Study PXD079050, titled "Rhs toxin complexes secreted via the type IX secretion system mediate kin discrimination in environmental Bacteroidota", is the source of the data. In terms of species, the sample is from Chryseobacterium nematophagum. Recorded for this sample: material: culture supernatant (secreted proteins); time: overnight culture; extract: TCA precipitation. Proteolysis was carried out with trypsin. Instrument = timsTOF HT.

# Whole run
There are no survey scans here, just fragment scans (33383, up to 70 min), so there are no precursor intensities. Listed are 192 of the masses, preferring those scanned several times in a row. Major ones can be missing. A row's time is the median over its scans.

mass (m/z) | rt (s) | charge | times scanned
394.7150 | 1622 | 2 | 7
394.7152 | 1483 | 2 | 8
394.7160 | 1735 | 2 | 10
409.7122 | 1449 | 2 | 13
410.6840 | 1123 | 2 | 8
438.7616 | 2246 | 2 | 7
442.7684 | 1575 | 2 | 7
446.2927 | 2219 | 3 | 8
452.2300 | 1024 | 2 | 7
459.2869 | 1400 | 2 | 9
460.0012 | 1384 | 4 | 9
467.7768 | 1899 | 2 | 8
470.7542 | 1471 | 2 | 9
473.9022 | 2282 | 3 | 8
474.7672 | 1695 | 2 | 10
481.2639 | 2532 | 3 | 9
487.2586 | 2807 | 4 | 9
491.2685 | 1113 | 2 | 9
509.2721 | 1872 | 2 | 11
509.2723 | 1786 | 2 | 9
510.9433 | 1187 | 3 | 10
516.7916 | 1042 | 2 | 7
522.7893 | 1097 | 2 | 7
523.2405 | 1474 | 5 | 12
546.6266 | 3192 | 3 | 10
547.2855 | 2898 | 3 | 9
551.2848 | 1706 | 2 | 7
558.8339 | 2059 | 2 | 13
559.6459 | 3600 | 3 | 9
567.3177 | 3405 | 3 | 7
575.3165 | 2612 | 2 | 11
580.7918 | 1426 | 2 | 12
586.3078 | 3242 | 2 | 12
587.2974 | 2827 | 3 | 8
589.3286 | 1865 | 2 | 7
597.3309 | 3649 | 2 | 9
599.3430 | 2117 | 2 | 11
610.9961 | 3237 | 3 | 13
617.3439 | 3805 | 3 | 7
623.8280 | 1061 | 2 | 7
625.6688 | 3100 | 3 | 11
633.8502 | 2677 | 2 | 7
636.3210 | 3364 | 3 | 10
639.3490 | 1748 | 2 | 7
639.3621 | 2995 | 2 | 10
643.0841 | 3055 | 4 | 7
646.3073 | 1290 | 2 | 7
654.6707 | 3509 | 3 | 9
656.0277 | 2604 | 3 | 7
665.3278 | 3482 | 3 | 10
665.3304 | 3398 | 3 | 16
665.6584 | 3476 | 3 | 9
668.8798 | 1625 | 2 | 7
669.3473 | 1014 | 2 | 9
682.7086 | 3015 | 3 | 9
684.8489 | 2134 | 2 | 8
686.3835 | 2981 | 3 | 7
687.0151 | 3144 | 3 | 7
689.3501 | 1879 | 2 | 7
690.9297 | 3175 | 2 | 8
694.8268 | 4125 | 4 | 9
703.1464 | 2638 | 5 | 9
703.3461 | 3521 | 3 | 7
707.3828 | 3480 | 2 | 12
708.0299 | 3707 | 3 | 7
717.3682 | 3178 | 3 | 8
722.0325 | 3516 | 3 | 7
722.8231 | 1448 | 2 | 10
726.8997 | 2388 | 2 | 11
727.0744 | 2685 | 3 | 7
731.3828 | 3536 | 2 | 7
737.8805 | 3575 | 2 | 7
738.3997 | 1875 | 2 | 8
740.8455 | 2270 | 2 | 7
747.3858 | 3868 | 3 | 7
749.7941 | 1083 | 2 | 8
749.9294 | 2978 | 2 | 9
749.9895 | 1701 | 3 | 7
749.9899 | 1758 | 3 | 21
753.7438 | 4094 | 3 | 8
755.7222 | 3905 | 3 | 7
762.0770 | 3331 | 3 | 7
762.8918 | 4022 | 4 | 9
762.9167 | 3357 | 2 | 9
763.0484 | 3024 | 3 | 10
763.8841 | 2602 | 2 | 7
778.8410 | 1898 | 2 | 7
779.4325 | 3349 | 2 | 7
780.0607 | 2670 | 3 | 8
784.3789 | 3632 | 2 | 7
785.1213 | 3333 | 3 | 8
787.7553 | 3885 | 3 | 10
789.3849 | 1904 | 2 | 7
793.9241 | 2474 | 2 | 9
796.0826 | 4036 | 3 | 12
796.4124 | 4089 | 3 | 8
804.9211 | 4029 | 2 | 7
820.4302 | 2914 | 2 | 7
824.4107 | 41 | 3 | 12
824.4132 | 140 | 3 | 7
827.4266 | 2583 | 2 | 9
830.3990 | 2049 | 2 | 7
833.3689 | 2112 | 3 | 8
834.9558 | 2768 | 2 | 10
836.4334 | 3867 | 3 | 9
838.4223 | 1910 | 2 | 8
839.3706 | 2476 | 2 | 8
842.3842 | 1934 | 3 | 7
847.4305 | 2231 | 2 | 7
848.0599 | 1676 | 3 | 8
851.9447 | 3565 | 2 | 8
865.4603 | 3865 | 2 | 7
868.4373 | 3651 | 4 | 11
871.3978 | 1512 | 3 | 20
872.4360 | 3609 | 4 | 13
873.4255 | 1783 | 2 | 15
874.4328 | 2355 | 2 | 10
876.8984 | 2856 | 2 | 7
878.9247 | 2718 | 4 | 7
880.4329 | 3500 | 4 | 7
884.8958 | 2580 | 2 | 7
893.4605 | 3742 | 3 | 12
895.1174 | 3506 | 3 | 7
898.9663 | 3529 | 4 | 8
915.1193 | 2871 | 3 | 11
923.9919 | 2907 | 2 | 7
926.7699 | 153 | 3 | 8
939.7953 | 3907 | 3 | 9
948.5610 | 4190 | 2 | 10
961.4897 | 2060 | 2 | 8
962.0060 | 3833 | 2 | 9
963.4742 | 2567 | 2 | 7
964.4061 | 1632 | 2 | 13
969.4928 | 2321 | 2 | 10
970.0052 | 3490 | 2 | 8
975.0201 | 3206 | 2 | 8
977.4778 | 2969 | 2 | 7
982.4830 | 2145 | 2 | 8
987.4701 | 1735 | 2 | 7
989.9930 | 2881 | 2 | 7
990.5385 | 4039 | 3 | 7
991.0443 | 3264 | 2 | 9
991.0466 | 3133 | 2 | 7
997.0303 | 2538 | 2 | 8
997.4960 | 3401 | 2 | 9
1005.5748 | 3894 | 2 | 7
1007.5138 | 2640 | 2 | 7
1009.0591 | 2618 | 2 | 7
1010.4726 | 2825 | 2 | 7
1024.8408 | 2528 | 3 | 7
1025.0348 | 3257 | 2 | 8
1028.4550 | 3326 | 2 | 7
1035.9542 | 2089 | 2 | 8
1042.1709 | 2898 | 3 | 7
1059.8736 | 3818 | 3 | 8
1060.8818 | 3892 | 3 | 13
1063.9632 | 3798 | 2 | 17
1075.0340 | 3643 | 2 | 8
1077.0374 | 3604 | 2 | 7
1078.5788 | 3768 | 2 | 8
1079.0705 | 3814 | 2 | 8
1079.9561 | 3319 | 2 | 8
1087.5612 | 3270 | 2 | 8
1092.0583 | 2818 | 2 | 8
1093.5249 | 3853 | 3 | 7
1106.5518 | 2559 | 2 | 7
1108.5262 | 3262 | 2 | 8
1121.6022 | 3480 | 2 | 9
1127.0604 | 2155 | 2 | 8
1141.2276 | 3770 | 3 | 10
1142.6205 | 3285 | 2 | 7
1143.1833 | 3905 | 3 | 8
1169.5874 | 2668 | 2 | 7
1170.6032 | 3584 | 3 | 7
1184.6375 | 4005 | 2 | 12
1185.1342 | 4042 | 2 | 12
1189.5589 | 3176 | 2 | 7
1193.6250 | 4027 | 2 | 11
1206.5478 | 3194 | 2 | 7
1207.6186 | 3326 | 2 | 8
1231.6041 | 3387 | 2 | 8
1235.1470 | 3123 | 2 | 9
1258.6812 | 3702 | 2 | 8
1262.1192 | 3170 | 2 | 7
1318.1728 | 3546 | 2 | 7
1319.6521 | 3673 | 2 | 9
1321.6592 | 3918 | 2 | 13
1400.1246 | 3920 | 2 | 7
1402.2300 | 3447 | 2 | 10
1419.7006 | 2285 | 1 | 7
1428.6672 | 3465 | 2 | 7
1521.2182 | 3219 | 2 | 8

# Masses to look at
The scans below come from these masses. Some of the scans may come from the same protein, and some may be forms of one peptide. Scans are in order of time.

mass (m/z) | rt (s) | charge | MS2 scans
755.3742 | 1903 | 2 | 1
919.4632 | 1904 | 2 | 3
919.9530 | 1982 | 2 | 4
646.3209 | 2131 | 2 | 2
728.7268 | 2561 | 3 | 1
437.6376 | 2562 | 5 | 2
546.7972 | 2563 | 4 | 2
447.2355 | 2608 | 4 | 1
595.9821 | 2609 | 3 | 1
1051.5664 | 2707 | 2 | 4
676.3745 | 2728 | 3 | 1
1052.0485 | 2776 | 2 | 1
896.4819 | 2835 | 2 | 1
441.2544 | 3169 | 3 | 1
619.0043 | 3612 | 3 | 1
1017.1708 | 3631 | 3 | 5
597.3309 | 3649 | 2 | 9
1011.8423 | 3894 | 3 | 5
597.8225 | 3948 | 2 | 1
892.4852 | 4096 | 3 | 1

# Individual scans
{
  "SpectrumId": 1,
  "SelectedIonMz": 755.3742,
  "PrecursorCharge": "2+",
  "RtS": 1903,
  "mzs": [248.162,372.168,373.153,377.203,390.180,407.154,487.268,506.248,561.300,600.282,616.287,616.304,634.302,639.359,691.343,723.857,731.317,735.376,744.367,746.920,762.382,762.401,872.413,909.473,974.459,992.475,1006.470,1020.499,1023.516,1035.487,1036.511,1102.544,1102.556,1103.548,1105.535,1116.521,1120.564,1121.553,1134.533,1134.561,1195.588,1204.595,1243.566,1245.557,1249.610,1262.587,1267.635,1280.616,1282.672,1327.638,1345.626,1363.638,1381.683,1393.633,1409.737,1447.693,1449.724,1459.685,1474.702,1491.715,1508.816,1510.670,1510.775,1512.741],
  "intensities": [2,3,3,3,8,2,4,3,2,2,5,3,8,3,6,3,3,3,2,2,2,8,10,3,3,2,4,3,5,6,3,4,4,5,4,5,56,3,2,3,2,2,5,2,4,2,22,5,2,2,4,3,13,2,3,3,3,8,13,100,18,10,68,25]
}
Interpreted peaks: 1120.564 (y9); 1267.635 (y10); 1381.683 (y11); 390.180 (b3); 634.302 (y5); 762.401 (y6); 691.343 (y11++); 1103.548 (y9-NH3); 1023.516 (y8); 1116.521 (b9-NH3); 1102.556 (y9-H2O); 487.268 (int PNFK); 1345.626 (b11-H2O); 506.248 (y4); 1363.638 (b11); 909.473 (y7); 373.153 (b3-NH3); 377.203 (y3); 372.168 (b3-H2O); 731.317 (b6-NH3); 1262.587 (b10); 1245.557 (b10-NH3); 248.162 (y2); 744.367 (int PNFKQE)
Possible identities:
  QNFPNFKQEETK - 0.99
Source protein: Uroporphyrinogen-III synthase (D1631_02310, A0A3M7TLA0)

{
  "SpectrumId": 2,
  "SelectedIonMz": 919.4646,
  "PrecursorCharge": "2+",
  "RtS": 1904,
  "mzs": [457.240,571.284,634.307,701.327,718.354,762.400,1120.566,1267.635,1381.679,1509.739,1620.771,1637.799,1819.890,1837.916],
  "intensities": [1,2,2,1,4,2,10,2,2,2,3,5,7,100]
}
Compared with scan 1, the neutral mass is about 328.18 Da heavier. Recurring here: that scan's y5, y6, y9, y10 and y11. Moved by the same mass: that scan's b3 to 718.354 (b6 here).
Interpreted peaks: 1837.916 (prec); 1120.566 (y9); 1637.799 (y13); 718.354 (b6); 1620.771 (y13-NH3); 1509.739 (y12); 1381.679 (y11); 571.284 (b5); 634.307 (y5); 762.400 (y6); 1267.635 (y10); 701.327 (b6-NH3); 457.240 (b4)
Possible identities:
  SLQQNFPNFKQEETK - 0.99
Source protein: Uroporphyrinogen-III synthase (D1631_02310, A0A3M7TLA0)

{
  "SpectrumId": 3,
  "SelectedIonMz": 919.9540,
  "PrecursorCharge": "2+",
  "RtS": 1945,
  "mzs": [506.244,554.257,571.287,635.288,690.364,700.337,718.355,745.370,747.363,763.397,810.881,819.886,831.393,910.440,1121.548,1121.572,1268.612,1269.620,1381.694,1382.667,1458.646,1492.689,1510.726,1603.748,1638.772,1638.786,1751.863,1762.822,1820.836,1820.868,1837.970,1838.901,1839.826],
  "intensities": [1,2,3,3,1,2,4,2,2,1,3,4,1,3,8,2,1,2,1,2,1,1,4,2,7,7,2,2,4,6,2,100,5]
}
Compared with scan 2, the neutral mass is about 0.98 Da heavier. Recurring here: scan 2's b5 and b6. Moved by the same mass: scan 2's y5 to 635.288, y6 to 763.397, y9 to 1121.548, y10 to 1268.612, y11 to 1382.667.
Interpreted peaks: 1838.901 (prec); 1121.548 (y9); 1638.772 (y13); 718.355 (b6); 819.886 (y13++); 1510.726 (y12); 910.440 (y7); 810.881 (y13-H2O++); 635.288 (y5); 571.287 (b5); 1751.863 (y14); 554.257 (b5-NH3); 1382.667 (y11); 747.363 (y12-NH3++); 745.370 (y6-H2O); 700.337 (b6-H2O); 763.397 (y6); 506.244 (y4); 1268.612 (y10); 1492.689 (y12-H2O)
Possible identities:
  SLQQNFPNFKQ[Deamidated]EETK - 0.98
Source protein: Uroporphyrinogen-III synthase (D1631_02310, A0A3M7TLA0)

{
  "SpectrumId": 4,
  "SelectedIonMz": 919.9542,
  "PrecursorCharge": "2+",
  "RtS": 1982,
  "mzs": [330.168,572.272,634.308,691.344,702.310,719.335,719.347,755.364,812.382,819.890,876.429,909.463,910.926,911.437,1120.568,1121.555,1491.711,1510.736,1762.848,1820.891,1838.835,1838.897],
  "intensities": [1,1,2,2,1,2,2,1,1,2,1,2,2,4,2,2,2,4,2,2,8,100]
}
Against scan 2, the neutral mass is about 0.98 Da heavier. Recurring here: scan 2's y5 and y9. Moved by the same mass: scan 2's b5 to 572.272, b6 to 719.335.
Interpreted peaks: 1838.897 (prec); 911.437 (prec-NH3++); 1120.568 (y9); 634.308 (y5); 819.890 (y13++); 1491.711 (y12-H2O); 719.335 (b6); 909.463 (y7); 691.344 (y11++); 572.272 (b5); 702.310 (b6-NH3); 876.429 (y14++); 330.168 (b3); 755.364 (y12++)
Possible identities:
  SLQ[Deamidated]QNFPNFKQEETK - 0.95
Source protein: Uroporphyrinogen-III synthase (D1631_02310, A0A3M7TLA0)

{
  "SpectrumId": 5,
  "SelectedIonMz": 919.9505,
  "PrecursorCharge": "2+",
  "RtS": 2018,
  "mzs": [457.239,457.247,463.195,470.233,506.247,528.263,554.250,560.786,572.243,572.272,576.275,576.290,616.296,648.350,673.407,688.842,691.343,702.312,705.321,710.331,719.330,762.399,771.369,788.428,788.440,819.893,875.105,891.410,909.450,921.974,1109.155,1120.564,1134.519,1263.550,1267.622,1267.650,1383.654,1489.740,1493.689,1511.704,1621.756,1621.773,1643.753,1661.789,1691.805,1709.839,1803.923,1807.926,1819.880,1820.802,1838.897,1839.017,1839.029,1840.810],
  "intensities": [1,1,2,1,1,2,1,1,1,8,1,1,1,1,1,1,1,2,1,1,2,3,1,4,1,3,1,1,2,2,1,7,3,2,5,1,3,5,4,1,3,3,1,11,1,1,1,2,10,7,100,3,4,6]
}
The same precursor as scan 4. A modification may sit on another residue here, which would move the fragments between the two sites. The peaks in common include scan 4's b5, b6, y7, y9 and y13++.
Interpreted peaks: 1838.897 (prec); 572.272 (b5); 1120.564 (y9); 1267.622 (y10); 1493.689 (y12-NH3); 819.893 (y13++); 1621.756 (y13-NH3); 762.399 (y6); 719.330 (b6); 702.312 (b6-NH3); 909.450 (y7); 691.343 (a6); 554.250 (b5-H2O); 457.239 (b4); 506.247 (y4); 616.296 (y5-H2O); 560.786 (y9++)
Possible identities:
  SLQQN[Deamidated]FPNFKQEETK - 0.65
  SLQQ[Deamidated]NFPNFKQEETK - 0.30
The site of the modification is ambiguous.
Source protein: Uroporphyrinogen-III synthase (D1631_02310, A0A3M7TLA0)

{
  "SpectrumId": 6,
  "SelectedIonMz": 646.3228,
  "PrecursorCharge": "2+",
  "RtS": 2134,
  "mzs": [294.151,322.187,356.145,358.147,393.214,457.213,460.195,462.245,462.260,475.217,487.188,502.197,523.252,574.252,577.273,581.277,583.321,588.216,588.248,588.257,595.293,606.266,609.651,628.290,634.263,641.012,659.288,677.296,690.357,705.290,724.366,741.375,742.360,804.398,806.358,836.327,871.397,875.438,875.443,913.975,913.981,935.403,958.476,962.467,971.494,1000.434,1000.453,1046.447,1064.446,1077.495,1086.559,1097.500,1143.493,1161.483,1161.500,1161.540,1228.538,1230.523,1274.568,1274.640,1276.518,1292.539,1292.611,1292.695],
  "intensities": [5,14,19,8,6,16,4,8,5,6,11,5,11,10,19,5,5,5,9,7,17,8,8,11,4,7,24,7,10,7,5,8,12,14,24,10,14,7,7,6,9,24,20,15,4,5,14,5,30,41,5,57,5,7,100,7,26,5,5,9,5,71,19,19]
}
Interpreted peaks: 1077.495 (y9); 577.273 (y4); 962.467 (y8); 804.398 (y6); 690.357 (y5); 462.245 (y3); 875.438 (y7)
Possible identities:
  TLDSANIDWTR - 0.90
Source protein: Uroporphyrinogen-III synthase (D1631_02310, A0A3M7TLA0)
Probable co-eluting peptide: MPEEFAMYM[Oxidation]K [z=2] - 294.151 (y2); 457.213 (y3); 487.188 (b4); 588.248 (y4); 659.288 (y5); 705.290 (b6); 806.358 (y6); 836.327 (b7); 935.403 (y7); 1064.446 (y8); 1161.500 (y9)

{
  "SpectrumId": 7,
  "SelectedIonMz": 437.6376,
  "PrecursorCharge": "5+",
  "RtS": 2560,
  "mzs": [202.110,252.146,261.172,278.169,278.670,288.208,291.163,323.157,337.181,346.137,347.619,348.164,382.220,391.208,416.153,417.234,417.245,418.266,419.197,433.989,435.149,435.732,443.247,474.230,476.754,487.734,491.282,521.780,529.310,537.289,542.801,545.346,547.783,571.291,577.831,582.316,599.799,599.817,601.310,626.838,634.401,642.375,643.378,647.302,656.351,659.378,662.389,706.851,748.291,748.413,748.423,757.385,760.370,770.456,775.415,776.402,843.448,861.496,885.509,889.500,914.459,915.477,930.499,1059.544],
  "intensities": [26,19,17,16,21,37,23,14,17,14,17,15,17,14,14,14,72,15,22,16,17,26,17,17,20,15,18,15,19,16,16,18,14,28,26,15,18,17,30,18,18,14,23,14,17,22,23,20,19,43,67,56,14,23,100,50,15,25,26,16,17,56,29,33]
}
Interpreted peaks: 417.245 (y3); 757.385 (y6-NH3); 776.402 (b6); 748.413 (a6); 288.208 (y2); 1059.544 (y9); 930.499 (y8); 571.291 (y10-NH3++); 861.496 (a7); 659.378 (y5); 545.346 (y4); 656.351 (b11++); 889.500 (b7)
Possible identities:
  IDFRPFIHVEGVDNKELR - 0.99
Source protein: Uroporphyrinogen-III synthase (D1631_02310, A0A3M7TLA0)

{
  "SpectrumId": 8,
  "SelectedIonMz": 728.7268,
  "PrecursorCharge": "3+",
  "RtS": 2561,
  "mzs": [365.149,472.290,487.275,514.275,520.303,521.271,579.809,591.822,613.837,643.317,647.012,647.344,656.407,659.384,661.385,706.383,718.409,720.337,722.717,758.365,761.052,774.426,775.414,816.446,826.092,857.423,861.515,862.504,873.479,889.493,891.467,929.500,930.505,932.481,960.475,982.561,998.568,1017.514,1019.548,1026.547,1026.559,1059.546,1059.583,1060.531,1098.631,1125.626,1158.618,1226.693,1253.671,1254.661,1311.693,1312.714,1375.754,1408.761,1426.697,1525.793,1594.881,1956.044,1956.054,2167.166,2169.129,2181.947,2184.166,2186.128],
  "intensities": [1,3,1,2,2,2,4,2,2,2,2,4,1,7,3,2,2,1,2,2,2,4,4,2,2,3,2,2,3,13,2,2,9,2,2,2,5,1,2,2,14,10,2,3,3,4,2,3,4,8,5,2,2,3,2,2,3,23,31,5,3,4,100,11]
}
The same neutral mass as scan 7, at another charge and at about the same time. Recurring here: that scan's b7, y5, y8 and y9.
Interpreted peaks: 2184.166 (prec); 1956.044 (y16); 889.493 (b7); 1059.546 (y9); 930.505 (y8); 1254.661 (b10); 659.384 (y5); 1311.693 (b11); 579.809 (y10++); 1125.626 (b9); 647.344 (b11-H2O++); 1408.761 (y12); 873.479 (y7); 1158.618 (y10); 1525.793 (b13); 722.717 (prec-H2O+++); 1026.547 (b8); 521.271 (y9-H2O++); 514.275 (b4-H2O)
Possible identities:
  IDFRPFIHVEGVDNKELR - 0.90
Source protein: Uroporphyrinogen-III synthase (D1631_02310, A0A3M7TLA0)

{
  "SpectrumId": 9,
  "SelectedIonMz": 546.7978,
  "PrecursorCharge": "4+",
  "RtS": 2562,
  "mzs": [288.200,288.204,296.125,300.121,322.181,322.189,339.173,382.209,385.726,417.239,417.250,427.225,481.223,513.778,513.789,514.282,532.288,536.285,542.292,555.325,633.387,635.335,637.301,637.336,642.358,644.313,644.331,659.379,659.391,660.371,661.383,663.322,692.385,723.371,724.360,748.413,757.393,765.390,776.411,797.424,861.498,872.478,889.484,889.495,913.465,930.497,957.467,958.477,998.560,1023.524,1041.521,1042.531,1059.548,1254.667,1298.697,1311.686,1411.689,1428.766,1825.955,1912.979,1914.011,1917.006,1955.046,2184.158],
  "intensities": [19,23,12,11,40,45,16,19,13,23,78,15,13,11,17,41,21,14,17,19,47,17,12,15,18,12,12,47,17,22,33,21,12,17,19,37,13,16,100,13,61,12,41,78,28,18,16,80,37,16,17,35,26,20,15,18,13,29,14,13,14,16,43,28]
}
Same neutral mass as scan 8, in a different charge state and at about the same time. Shared peaks include that scan's b7, b10, b11, y5, y8 and y9.
Interpreted peaks: 776.411 (b6); 889.495 (b7); 417.250 (y3); 861.498 (a7); 659.379 (y5); 514.282 (b4-H2O); 748.413 (a6); 2184.158 (prec); 1059.548 (y9); 288.204 (y2); 532.288 (b4); 1254.667 (b10); 930.497 (y8); 1311.686 (b11); 642.358 (y5-NH3); 542.292 (prec-H2O++++); 757.393 (y6-NH3); 513.778 (b8++)
Possible identities:
  IDFRPFIHVEGVDNKELR - 0.99
Source protein: Uroporphyrinogen-III synthase (D1631_02310, A0A3M7TLA0)

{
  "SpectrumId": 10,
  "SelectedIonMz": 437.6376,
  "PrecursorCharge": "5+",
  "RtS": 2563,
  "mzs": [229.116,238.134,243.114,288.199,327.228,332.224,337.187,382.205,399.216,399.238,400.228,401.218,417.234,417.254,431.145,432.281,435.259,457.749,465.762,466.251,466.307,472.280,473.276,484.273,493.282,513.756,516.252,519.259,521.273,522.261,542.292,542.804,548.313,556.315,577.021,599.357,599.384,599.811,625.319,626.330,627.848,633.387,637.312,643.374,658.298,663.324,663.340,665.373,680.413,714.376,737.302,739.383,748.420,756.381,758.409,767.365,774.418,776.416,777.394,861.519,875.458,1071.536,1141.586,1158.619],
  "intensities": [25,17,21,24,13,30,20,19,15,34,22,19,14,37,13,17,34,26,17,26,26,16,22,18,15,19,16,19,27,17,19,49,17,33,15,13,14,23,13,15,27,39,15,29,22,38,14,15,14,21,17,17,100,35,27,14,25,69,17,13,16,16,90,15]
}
The same neutral mass as scan 9, at another charge and at about the same time. Shared peaks include that scan's b6, y2 and y3.
Interpreted peaks: 748.420 (a6); 1141.586 (y10-NH3); 776.416 (b6); 417.254 (y3); 399.238 (y3-H2O); 521.273 (y9-H2O++); 627.848 (b10++); 758.409 (b6-H2O); 774.418 (y6); 229.116 (b2); 288.199 (y2); 400.228 (y3-NH3); 465.762 (y8++); 875.458 (b15-H2O++); 1158.619 (y10)
Possible identities:
  IDFRPFIHVEGVDNKELR - 0.90
Source protein: Uroporphyrinogen-III synthase (D1631_02310, A0A3M7TLA0)

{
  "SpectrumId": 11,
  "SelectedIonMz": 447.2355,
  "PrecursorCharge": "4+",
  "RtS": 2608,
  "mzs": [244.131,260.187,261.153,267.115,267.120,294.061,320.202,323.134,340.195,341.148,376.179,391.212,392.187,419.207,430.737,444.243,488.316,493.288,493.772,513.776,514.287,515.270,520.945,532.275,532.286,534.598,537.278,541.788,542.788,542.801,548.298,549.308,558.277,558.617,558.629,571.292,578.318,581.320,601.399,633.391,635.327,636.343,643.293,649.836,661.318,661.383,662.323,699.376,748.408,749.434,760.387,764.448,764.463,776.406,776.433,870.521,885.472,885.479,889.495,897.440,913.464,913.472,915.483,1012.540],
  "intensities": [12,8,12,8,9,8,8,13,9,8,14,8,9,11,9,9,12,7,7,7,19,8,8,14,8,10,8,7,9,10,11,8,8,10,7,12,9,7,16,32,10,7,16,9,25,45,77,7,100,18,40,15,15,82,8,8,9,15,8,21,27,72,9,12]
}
Against scan 7, this peptide measures about 398.24 Da lighter. Recurring here: that scan's b6 and b7. Moved by the same mass: that scan's y9 to 661.318 (y6 here).
Interpreted peaks: 748.408 (a6); 776.406 (b6); 760.387 (y7); 661.318 (y6); 897.440 (y8); 514.287 (b4-H2O); 643.293 (y6-H2O); 532.275 (y5); 376.179 (y3); 244.131 (y2-NH3); 261.153 (y2); 548.298 (int FRPF); 515.270 (b4-NH3); 532.286 (b4); 889.495 (b7); 558.277 (y14+++); 513.776 (b8++)
Possible identities:
  IDFRPFIHVEGVDNK - 0.99
Source protein: Uroporphyrinogen-III synthase (D1631_02310, A0A3M7TLA0)

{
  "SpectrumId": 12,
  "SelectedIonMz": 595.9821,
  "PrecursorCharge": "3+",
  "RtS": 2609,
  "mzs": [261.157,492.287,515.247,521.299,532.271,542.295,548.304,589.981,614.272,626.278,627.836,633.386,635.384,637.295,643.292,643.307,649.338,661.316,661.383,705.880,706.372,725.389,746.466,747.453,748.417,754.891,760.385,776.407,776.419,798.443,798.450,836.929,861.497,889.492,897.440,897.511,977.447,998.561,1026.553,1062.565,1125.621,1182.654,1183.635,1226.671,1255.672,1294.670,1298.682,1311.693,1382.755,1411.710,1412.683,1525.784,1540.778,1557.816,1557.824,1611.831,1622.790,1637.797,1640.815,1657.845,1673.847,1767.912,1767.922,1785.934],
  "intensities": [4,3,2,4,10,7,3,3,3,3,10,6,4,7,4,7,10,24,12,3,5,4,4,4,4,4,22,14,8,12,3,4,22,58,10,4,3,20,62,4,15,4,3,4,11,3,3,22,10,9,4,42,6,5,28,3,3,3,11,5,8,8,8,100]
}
The same neutral mass as scan 11, at another charge and at about the same time. Recurring here: that scan's b6, b7, y2, y5, y6, y7 and y8.
Interpreted peaks: 1785.934 (prec); 1026.553 (b8); 889.492 (b7); 1525.784 (b13); 661.316 (y6); 861.497 (a7); 1311.693 (b11); 760.385 (y7); 998.561 (a8); 1125.621 (b9); 776.407 (b6); 627.836 (b10++); 897.440 (y8); 532.271 (y5); 643.307 (y6-H2O); 1540.778 (y13-NH3); 1557.816 (y13); 261.157 (y2); 836.929 (y14++); 748.417 (a6); 589.981 (prec-H2O+++); 1622.790 (b14-NH3); 1294.670 (b11-NH3); 705.880 (b12++); 515.247 (y5-NH3)
Possible identities:
  IDFRPFIHVEGVDNK - 0.99
Source protein: Uroporphyrinogen-III synthase (D1631_02310, A0A3M7TLA0)

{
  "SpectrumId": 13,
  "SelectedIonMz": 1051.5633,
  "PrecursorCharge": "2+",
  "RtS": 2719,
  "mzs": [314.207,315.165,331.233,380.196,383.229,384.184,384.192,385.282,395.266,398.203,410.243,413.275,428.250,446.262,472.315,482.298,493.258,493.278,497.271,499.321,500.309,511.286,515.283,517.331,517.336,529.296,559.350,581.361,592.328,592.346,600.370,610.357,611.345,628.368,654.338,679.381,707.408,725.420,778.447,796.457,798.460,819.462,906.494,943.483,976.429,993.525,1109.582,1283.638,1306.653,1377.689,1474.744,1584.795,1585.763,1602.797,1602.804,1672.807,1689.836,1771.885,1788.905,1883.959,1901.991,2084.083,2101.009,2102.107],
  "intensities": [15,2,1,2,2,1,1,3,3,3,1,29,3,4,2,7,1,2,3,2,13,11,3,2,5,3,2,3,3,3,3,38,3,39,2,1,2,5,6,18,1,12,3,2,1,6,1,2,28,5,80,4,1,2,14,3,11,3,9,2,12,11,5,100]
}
Interpreted peaks: 2102.107 (prec); 1474.744 (y14); 628.368 (b6); 610.357 (b6-H2O); 413.275 (b4); 1306.653 (y12); 796.457 (b8); 314.207 (b3); 1602.804 (y15); 500.309 (b5); 819.462 (y7); 1901.991 (y18); 1689.836 (y16); 1788.905 (y17); 482.298 (b5-H2O); 778.447 (b8-H2O); 993.525 (y9); 1377.689 (y13); 725.420 (b7); 446.262 (y4); 1584.795 (y15-H2O); 385.282 (a4); 428.250 (y4-H2O); 1771.885 (b17); 395.266 (b4-H2O); 600.370 (a6); 1672.807 (y16-NH3); 906.494 (y8); 611.345 (b6-NH3); 707.408 (b7-H2O); 559.350 (y5); 1283.638 (b13); 472.315 (a5); 315.165 (int VSQ); 1585.763 (y15-NH3); 1109.582 (b11); 331.233 (y3)
Possible identities:
  SILVSQPAPSESSPYLDIAK - 0.99
Source protein: Uroporphyrinogen-III synthase (D1631_02310, A0A3M7TLA0)

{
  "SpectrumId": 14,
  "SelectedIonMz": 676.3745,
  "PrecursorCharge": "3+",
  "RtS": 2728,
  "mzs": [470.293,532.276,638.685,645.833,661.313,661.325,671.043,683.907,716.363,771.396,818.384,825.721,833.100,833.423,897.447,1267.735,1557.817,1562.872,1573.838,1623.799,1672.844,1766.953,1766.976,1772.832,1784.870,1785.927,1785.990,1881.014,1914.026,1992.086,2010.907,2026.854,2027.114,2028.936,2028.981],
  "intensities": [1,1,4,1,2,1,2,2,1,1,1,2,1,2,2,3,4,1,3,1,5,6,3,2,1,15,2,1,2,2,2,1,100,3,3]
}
Compared with scan 12, this peptide measures about 241.18 Da heavier. The peaks in common include that scan's y5, y6, y8 and y13. Shifted by that mass: that scan's b8 to 1267.735 (b10 here), b13 to 1766.953 (b15 here).
Interpreted peaks: 2027.114 (prec); 1785.927 (y15); 1766.953 (b15); 1672.844 (y14); 1557.817 (y13); 1267.735 (b10); 683.907 (b11++); 897.447 (y8); 661.313 (y6); 1914.026 (y16); 1881.014 (b16); 532.276 (y5); 470.293 (b4)
Possible identities:
  IKIDFRPFIHVEGVDNK - 0.99
Source protein: Uroporphyrinogen-III synthase (D1631_02310, A0A3M7TLA0)

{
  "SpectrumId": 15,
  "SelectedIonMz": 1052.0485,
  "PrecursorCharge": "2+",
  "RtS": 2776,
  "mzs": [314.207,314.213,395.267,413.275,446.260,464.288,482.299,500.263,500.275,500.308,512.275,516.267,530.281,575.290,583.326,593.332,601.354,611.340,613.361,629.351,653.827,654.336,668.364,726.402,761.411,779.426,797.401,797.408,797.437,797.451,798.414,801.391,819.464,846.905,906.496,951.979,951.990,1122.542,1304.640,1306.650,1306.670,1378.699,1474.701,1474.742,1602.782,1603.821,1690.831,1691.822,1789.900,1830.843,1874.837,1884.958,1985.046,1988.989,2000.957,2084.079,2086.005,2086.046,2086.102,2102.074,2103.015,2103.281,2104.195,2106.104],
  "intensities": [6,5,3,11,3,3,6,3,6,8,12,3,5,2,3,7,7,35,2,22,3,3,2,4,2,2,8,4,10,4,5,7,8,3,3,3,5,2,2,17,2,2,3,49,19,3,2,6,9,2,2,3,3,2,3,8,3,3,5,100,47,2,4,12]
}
Against scan 13, this peptide measures about 0.97 Da heavier. Recurring here: scan 13's b3, b4, b5, y4, y7, y8, y12 and y14. Moved by the same mass: that scan's b6 to 629.351, b7 to 726.402, b8 to 797.437, y16 to 1690.831, y17 to 1789.900.
Interpreted peaks: 1474.742 (y14); 611.340 (b6-H2O); 629.351 (b6); 1306.650 (y12); 413.275 (b4); 797.437 (b8); 1789.900 (y17); 819.464 (y7); 500.308 (b5); 601.354 (a6); 314.207 (b3); 482.299 (b5-H2O); 951.990 (y18++); 726.402 (b7); 653.827 (y12++); 446.260 (y4); 395.267 (b4-H2O); 906.496 (y8); 1884.958 (y18-H2O); 779.426 (b8-H2O); 1690.831 (y16)
Possible identities:
  SILVSQ[Deamidated]PAPSESSPYLDIAK - 0.99
Source protein: Uroporphyrinogen-III synthase (D1631_02310, A0A3M7TLA0)

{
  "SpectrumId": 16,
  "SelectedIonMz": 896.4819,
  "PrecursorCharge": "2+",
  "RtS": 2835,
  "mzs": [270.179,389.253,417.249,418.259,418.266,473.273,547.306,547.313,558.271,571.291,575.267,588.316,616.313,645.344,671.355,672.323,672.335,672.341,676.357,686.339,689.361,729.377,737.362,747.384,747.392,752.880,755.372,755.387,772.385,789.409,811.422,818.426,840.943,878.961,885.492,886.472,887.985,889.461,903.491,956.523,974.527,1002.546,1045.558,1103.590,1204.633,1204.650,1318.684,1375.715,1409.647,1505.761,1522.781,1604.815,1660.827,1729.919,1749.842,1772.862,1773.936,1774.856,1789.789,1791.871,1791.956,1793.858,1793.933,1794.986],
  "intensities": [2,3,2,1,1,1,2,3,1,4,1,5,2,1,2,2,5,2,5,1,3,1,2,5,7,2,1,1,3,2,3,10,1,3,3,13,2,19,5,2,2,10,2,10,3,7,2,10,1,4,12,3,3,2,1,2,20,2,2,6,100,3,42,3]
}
Interpreted peaks: 1791.956 (prec); 889.461 (y9); 886.472 (b9-NH3); 1522.781 (y15); 818.426 (y8); 1375.715 (y14); 1002.546 (y10); 1103.590 (y11); 747.392 (y7); 1204.650 (y12); 588.316 (b6); 676.357 (y6); 903.491 (b9); 672.335 (b7-NH3); 571.291 (b6-NH3); 1505.761 (y15-NH3); 389.253 (a4); 689.361 (b7); 772.385 (b8-H2O); 885.492 (b9-H2O); 1604.815 (y16-NH3); 1660.827 (y17-H2O); 811.422 (y16++); 270.179 (b3); 1318.684 (y13); 547.306 (y5); 752.880 (y15-H2O++); 974.527 (b10); 1045.558 (b11); 671.355 (b7-H2O); 956.523 (b10-H2O); 417.249 (b4); 418.266 (y4); 729.377 (y7-H2O)
Possible identities:
  IGVFGNTTLAAAEETGLK - 0.99
Source protein: Uroporphyrinogen-III synthase (D1631_02310, A0A3M7TLA0)

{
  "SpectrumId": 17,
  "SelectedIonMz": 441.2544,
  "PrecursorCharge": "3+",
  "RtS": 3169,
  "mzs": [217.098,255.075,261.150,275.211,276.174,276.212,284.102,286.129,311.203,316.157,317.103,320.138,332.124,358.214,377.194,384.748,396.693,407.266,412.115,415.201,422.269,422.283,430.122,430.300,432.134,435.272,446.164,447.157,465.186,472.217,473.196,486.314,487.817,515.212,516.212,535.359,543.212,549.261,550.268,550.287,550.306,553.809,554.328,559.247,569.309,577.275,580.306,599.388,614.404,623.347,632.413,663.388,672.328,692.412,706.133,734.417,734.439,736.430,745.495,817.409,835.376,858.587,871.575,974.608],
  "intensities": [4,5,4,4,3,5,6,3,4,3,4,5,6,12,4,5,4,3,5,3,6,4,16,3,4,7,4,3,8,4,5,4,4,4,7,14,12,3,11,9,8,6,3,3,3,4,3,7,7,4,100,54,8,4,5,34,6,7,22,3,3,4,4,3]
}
Interpreted peaks: 632.413 (y5); 745.495 (y6); 535.359 (y4); 358.214 (int PLF); 672.328 (b6-H2O); 332.124 (b3-NH3); 858.587 (y7); 422.283 (y3); 275.211 (y2); 446.164 (b4-H2O); 447.157 (b4-NH3); 559.247 (b5-H2O)
Possible identities:
  NFSDLLPLFKK - 0.99
Source protein: Uroporphyrinogen-III synthase (D1631_02310, A0A3M7TLA0)

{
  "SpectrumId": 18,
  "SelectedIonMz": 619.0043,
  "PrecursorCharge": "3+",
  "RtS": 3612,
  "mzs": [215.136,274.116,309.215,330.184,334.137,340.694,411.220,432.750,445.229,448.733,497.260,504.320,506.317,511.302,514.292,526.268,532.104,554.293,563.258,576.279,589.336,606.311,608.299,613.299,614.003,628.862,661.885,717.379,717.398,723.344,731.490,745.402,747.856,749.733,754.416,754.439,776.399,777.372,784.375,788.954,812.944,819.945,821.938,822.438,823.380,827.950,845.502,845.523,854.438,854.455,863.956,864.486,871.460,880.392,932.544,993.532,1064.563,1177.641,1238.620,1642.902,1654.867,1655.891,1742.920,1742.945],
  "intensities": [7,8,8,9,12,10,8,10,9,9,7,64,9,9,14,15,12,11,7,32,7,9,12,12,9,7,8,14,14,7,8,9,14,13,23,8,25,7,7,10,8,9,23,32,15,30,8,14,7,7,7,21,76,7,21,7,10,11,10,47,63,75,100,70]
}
Interpreted peaks: 871.460 (y15++); 504.320 (y4); 1654.867 (y14); 827.950 (y14++); 776.399 (b7); 754.416 (y13++); 932.544 (y8); 845.523 (y7); 717.379 (y12-NH3++); 1238.620 (b11); 330.184 (b3-H2O); 745.402 (y13-H2O++); 563.258 (b10++)
Possible identities:
  ISFGEKNFSDLLPLFK - 0.99
Source protein: Uroporphyrinogen-III synthase (D1631_02310, A0A3M7TLA0)

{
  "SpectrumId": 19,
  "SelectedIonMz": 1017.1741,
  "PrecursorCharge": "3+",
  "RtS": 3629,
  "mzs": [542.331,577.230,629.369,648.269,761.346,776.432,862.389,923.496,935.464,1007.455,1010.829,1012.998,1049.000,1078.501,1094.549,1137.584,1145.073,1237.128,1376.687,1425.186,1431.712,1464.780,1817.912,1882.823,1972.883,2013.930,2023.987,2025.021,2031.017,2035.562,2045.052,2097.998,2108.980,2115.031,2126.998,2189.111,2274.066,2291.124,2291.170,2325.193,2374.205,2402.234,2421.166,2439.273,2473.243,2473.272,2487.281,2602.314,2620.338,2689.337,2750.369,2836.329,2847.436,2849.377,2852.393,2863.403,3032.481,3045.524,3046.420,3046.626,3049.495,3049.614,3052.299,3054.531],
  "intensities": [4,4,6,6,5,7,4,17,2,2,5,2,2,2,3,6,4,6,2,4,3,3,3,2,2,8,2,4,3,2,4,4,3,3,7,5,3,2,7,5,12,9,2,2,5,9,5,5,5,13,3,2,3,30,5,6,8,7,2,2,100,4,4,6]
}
Interpreted peaks: 3049.495 (prec); 2849.377 (y24); 923.496 (y8); 2689.337 (y23); 2374.205 (y20); 2013.930 (b17); 2126.998 (b18); 776.432 (y7); 629.369 (y6); 2602.314 (y22); 2487.281 (y21); 1425.186 (y24++); 2045.052 (y17); 542.331 (y5); 2274.066 (b19); 1817.912 (y15); 2108.980 (b18-H2O); 1882.823 (b16-H2O); 2421.166 (b20); 1007.455 (b17++)
Possible identities:
  TVC[Carbamidomethyl]SDLTDINIKDYDM[Oxidation]LIFFSPQGIK - 0.90
Source protein: Uroporphyrinogen-III synthase (D1631_02310, A0A3M7TLA0)
Probable co-eluting peptide: NADEFALTYDTSGTVGPAIKDQAFNLYK [z=3] - 577.230 (b5); 761.346 (b7); 1464.780 (y13); 2025.021 (y19); 2402.234 (y22); 2473.272 (y23); 2620.338 (y24)

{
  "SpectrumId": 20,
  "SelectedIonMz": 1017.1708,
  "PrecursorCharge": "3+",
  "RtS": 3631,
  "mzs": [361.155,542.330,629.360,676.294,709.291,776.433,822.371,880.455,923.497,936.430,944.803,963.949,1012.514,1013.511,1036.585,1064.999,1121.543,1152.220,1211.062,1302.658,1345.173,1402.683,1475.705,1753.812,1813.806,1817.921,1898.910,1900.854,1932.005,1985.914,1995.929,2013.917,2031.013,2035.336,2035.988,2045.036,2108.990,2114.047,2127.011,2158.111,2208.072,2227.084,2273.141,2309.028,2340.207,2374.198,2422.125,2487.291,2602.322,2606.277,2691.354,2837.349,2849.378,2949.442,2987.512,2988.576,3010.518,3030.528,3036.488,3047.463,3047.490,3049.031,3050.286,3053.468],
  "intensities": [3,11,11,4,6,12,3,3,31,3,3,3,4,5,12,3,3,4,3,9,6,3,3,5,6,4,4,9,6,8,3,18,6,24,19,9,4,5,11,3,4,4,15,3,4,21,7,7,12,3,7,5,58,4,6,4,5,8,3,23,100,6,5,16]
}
The same precursor as scan 19 and at about the same time. Shared peaks include that scan's y7, y8, y15, y17, y20, y21, y22 and y24.
Interpreted peaks: 2849.378 (y24); 923.497 (y8); 2374.198 (y20); 2013.917 (b17); 2273.141 (y19); 1036.585 (y9); 2602.322 (y22); 776.433 (y7); 2127.011 (b18); 629.360 (y6); 542.330 (y5); 1900.854 (b16); 2045.036 (y17); 1985.914 (a17); 2487.291 (y21); 1345.173 (y23++); 1753.812 (b15); 676.294 (b6); 2108.990 (b18-H2O); 1817.921 (y15); 1475.705 (b13); 1995.929 (b17-H2O); 361.155 (b3); 1211.062 (b20++); 2158.111 (y18)
Possible identities:
  TVC[Carbamidomethyl]SDLTDINIKDYDM[Oxidation]LIFFSPQGIK - 0.99
Source protein: Uroporphyrinogen-III synthase (D1631_02310, A0A3M7TLA0)

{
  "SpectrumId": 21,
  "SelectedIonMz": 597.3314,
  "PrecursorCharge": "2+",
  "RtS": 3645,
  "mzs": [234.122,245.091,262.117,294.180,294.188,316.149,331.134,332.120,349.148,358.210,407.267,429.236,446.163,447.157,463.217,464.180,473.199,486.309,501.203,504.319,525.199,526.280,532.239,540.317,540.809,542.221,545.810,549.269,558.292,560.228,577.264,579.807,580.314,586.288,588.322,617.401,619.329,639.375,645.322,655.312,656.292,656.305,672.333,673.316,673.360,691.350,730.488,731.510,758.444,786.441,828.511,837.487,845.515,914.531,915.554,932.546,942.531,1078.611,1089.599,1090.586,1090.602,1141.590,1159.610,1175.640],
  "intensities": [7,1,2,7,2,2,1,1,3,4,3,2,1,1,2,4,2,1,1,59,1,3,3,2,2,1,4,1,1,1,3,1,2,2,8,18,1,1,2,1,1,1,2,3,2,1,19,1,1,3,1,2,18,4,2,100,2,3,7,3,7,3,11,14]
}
Relative to scan 17, the neutral mass is about 128.09 Da lighter. Shifted by that mass: scan 17's y4 to 407.267 (y3 here), y5 to 504.319 (y4 here), y6 to 617.401 (y5 here), y7 to 730.488 (y6 here).
Interpreted peaks: 932.546 (y8); 504.319 (y4); 730.488 (y6); 617.401 (y5); 845.515 (y7); 588.322 (prec-H2O++); 294.180 (y2); 234.122 (a2); 464.180 (b4); 914.531 (y8-H2O); 358.210 (int PLF); 673.316 (b6-NH3); 577.264 (b5); 349.148 (b3); 407.267 (y3); 540.317 (y9++); 463.217 (int FSDL); 262.117 (b2); 316.149 (int SDL); 429.236 (int SDLL); 672.333 (b6-H2O); 245.091 (b2-NH3); 486.309 (y4-H2O); 560.228 (b5-NH3); 332.120 (b3-NH3); 447.157 (b4-NH3); 549.269 (a5); 446.163 (b4-H2O)
Possible identities:
  NFSDLLPLFK - 0.99
Source protein: Uroporphyrinogen-III synthase (D1631_02310, A0A3M7TLA0)

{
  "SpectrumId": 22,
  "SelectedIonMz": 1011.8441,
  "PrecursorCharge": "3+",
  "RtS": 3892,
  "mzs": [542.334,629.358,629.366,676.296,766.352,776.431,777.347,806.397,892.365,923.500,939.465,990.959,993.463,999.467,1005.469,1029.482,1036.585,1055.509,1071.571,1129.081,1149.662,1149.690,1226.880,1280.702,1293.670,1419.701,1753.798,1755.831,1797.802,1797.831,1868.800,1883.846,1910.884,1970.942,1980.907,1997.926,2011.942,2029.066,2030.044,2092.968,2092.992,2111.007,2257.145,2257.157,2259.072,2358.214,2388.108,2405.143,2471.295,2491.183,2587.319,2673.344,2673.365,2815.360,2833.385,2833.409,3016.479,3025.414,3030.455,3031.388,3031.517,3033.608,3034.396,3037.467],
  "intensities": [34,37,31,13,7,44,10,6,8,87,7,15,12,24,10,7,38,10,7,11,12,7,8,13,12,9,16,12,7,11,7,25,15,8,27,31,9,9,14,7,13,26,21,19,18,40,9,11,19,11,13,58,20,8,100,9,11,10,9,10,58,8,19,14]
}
Relative to scan 20, the neutral mass is about 15.98 Da lighter. Shared peaks include that scan's b6, b15, y5, y6, y7, y8 and y9. Moved by the same mass: that scan's b17 to 1997.926, b18 to 2111.007, y17 to 2029.066, y19 to 2257.157, y20 to 2358.214.
Interpreted peaks: 2833.385 (y24); 923.500 (y8); 2673.344 (y23); 776.431 (y7); 2358.214 (y20); 1036.585 (y9); 629.358 (y6); 542.334 (y5); 1997.926 (b17); 1980.907 (b17-NH3); 2111.007 (b18); 999.467 (b17++); 2471.295 (y21); 2257.157 (y19); 1753.798 (b15); 990.959 (b17-NH3++); 676.296 (b6); 2092.992 (b18-H2O); 1280.702 (y11); 1149.662 (y10); 1293.670 (y22++); 2405.143 (b20); 1129.081 (y19++); 1005.469 (b9); 777.347 (b7); 2388.108 (b20-NH3); 2029.066 (y17); 2815.360 (y24-H2O); 892.365 (b8); 1071.571 (y18++)
Possible identities:
  TVC[Carbamidomethyl]SDLTDINIKDYDMLIFFSPQGIK - 0.99
Source protein: Uroporphyrinogen-III synthase (D1631_02310, A0A3M7TLA0)

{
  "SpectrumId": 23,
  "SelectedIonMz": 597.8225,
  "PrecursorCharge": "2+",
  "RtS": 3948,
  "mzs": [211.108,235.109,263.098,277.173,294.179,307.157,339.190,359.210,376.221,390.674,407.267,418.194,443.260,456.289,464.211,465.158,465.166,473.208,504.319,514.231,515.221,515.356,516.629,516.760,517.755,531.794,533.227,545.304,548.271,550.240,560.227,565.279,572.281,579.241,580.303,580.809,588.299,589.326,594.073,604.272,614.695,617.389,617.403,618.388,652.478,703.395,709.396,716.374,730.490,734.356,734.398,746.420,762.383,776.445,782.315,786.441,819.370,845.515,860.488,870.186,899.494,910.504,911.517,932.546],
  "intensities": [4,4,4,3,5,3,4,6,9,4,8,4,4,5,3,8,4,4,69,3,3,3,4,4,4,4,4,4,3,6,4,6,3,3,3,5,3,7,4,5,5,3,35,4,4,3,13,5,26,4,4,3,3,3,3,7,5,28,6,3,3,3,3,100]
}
Relative to scan 21, this peptide measures about 0.98 Da heavier. Shared peaks include that scan's y2, y3, y4, y5, y6, y7 and y8. Moved by the same mass: that scan's b4 to 465.158.
Interpreted peaks: 932.546 (y8); 504.319 (y4); 617.403 (y5); 845.515 (y7); 730.490 (y6); 465.158 (b4); 407.267 (y3); 294.179 (y2); 531.794 (y9-NH3++); 235.109 (a2); 560.227 (b5-H2O)
Possible identities:
  N[Deamidated]FSDLLPLFK - 0.98
Source protein: Uroporphyrinogen-III synthase (D1631_02310, A0A3M7TLA0)

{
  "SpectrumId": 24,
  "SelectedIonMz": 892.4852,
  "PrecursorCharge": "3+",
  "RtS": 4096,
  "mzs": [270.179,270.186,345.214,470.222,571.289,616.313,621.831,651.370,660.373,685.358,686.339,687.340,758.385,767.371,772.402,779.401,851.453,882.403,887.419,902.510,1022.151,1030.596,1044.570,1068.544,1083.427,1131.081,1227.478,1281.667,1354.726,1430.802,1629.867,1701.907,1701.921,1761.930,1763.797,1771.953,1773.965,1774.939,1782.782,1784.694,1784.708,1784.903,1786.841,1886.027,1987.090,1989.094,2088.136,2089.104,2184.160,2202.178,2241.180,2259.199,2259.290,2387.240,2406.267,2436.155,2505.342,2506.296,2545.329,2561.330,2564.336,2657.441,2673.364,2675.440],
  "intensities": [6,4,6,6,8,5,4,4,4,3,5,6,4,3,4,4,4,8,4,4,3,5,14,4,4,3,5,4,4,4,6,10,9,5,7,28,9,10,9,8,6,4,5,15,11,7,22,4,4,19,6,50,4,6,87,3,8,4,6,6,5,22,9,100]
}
Relative to scan 16, this peptide measures about 883.48 Da heavier. Shared peaks include that scan's b3. Moved by the same mass: scan 16's y5 to 1430.802 (y13 here), y8 to 1701.907 (y16 here), y10 to 1886.027 (y18 here), y11 to 1987.090 (y19 here), y12 to 2088.136 (y20 here).
Interpreted peaks: 2675.440 (prec); 2406.267 (y23); 2259.199 (y22); 2088.136 (y20); 2202.178 (y21); 1886.027 (y18); 1044.570 (y20++); 1987.090 (y19); 1701.907 (y16); 1773.965 (b18); 571.289 (b6-NH3); 2505.342 (y24); 345.214 (y3); 2545.329 (y25-NH3); 270.179 (b3); 2241.180 (y22-H2O); 1030.596 (y9); 660.373 (y6); 2184.160 (y21-H2O); 851.453 (y16++); 902.510 (y8); 651.370 (y12++); 1281.667 (y25++); 772.402 (b8-H2O); 1430.802 (y13)
Possible identities:
  IGVFGNTTLAAAEETGLKIELMAPTK - 0.99
Source protein: Uroporphyrinogen-III synthase (D1631_02310, A0A3M7TLA0)

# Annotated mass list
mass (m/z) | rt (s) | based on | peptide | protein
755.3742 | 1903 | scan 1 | QNFPNFKQEETK | Uroporphyrinogen-III synthase (A0A3M7TLA0)
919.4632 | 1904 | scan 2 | SLQQNFPNFKQEETK | Uroporphyrinogen-III synthase (A0A3M7TLA0)
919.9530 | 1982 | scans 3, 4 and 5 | SLQQNFPNFKQ[Deamidated]EETK | Uroporphyrinogen-III synthase (A0A3M7TLA0)
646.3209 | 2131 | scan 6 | TLDSANIDWTR | Uroporphyrinogen-III synthase (A0A3M7TLA0)
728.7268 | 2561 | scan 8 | IDFRPFIHVEGVDNKELR | Uroporphyrinogen-III synthase (A0A3M7TLA0)
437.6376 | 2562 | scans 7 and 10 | IDFRPFIHVEGVDNKELR | Uroporphyrinogen-III synthase (A0A3M7TLA0)
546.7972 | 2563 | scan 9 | IDFRPFIHVEGVDNKELR | Uroporphyrinogen-III synthase (A0A3M7TLA0)
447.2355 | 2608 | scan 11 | IDFRPFIHVEGVDNK | Uroporphyrinogen-III synthase (A0A3M7TLA0)
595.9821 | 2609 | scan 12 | IDFRPFIHVEGVDNK | Uroporphyrinogen-III synthase (A0A3M7TLA0)
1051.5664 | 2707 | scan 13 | SILVSQPAPSESSPYLDIAK | Uroporphyrinogen-III synthase (A0A3M7TLA0)
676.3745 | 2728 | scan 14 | IKIDFRPFIHVEGVDNK | Uroporphyrinogen-III synthase (A0A3M7TLA0)
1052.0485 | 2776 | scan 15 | SILVSQ[Deamidated]PAPSESSPYLDIAK | Uroporphyrinogen-III synthase (A0A3M7TLA0)
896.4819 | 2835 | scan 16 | IGVFGNTTLAAAEETGLK | Uroporphyrinogen-III synthase (A0A3M7TLA0)
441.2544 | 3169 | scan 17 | NFSDLLPLFKK | Uroporphyrinogen-III synthase (A0A3M7TLA0)
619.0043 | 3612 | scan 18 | ISFGEKNFSDLLPLFK | Uroporphyrinogen-III synthase (A0A3M7TLA0)
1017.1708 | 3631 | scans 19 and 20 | TVC[Carbamidomethyl]SDLTDINIKDYDM[Oxidation]LIFFSPQGIK | Uroporphyrinogen-III synthase (A0A3M7TLA0)
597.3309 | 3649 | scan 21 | NFSDLLPLFK | Uroporphyrinogen-III synthase (A0A3M7TLA0)
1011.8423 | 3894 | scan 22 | TVC[Carbamidomethyl]SDLTDINIKDYDMLIFFSPQGIK | Uroporphyrinogen-III synthase (A0A3M7TLA0)
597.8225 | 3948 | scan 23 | N[Deamidated]FSDLLPLFK | Uroporphyrinogen-III synthase (A0A3M7TLA0)
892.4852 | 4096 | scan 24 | IGVFGNTTLAAAEETGLKIELMAPTK | Uroporphyrinogen-III synthase (A0A3M7TLA0)

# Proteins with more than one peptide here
- Scans 1, 2, 3, 4, 5, 6, 7, 8, 9, 10, 11, 12, 13, 14, 15, 16, 17, 18, 19, 20, 21, 22, 23 and 24: 13 peptides of Uroporphyrinogen-III synthase (D1631_02310, A0A3M7TLA0). These scans cover residues 5-24, 28-47, 109-125, 146-156 and 162-228 of its 246 residues.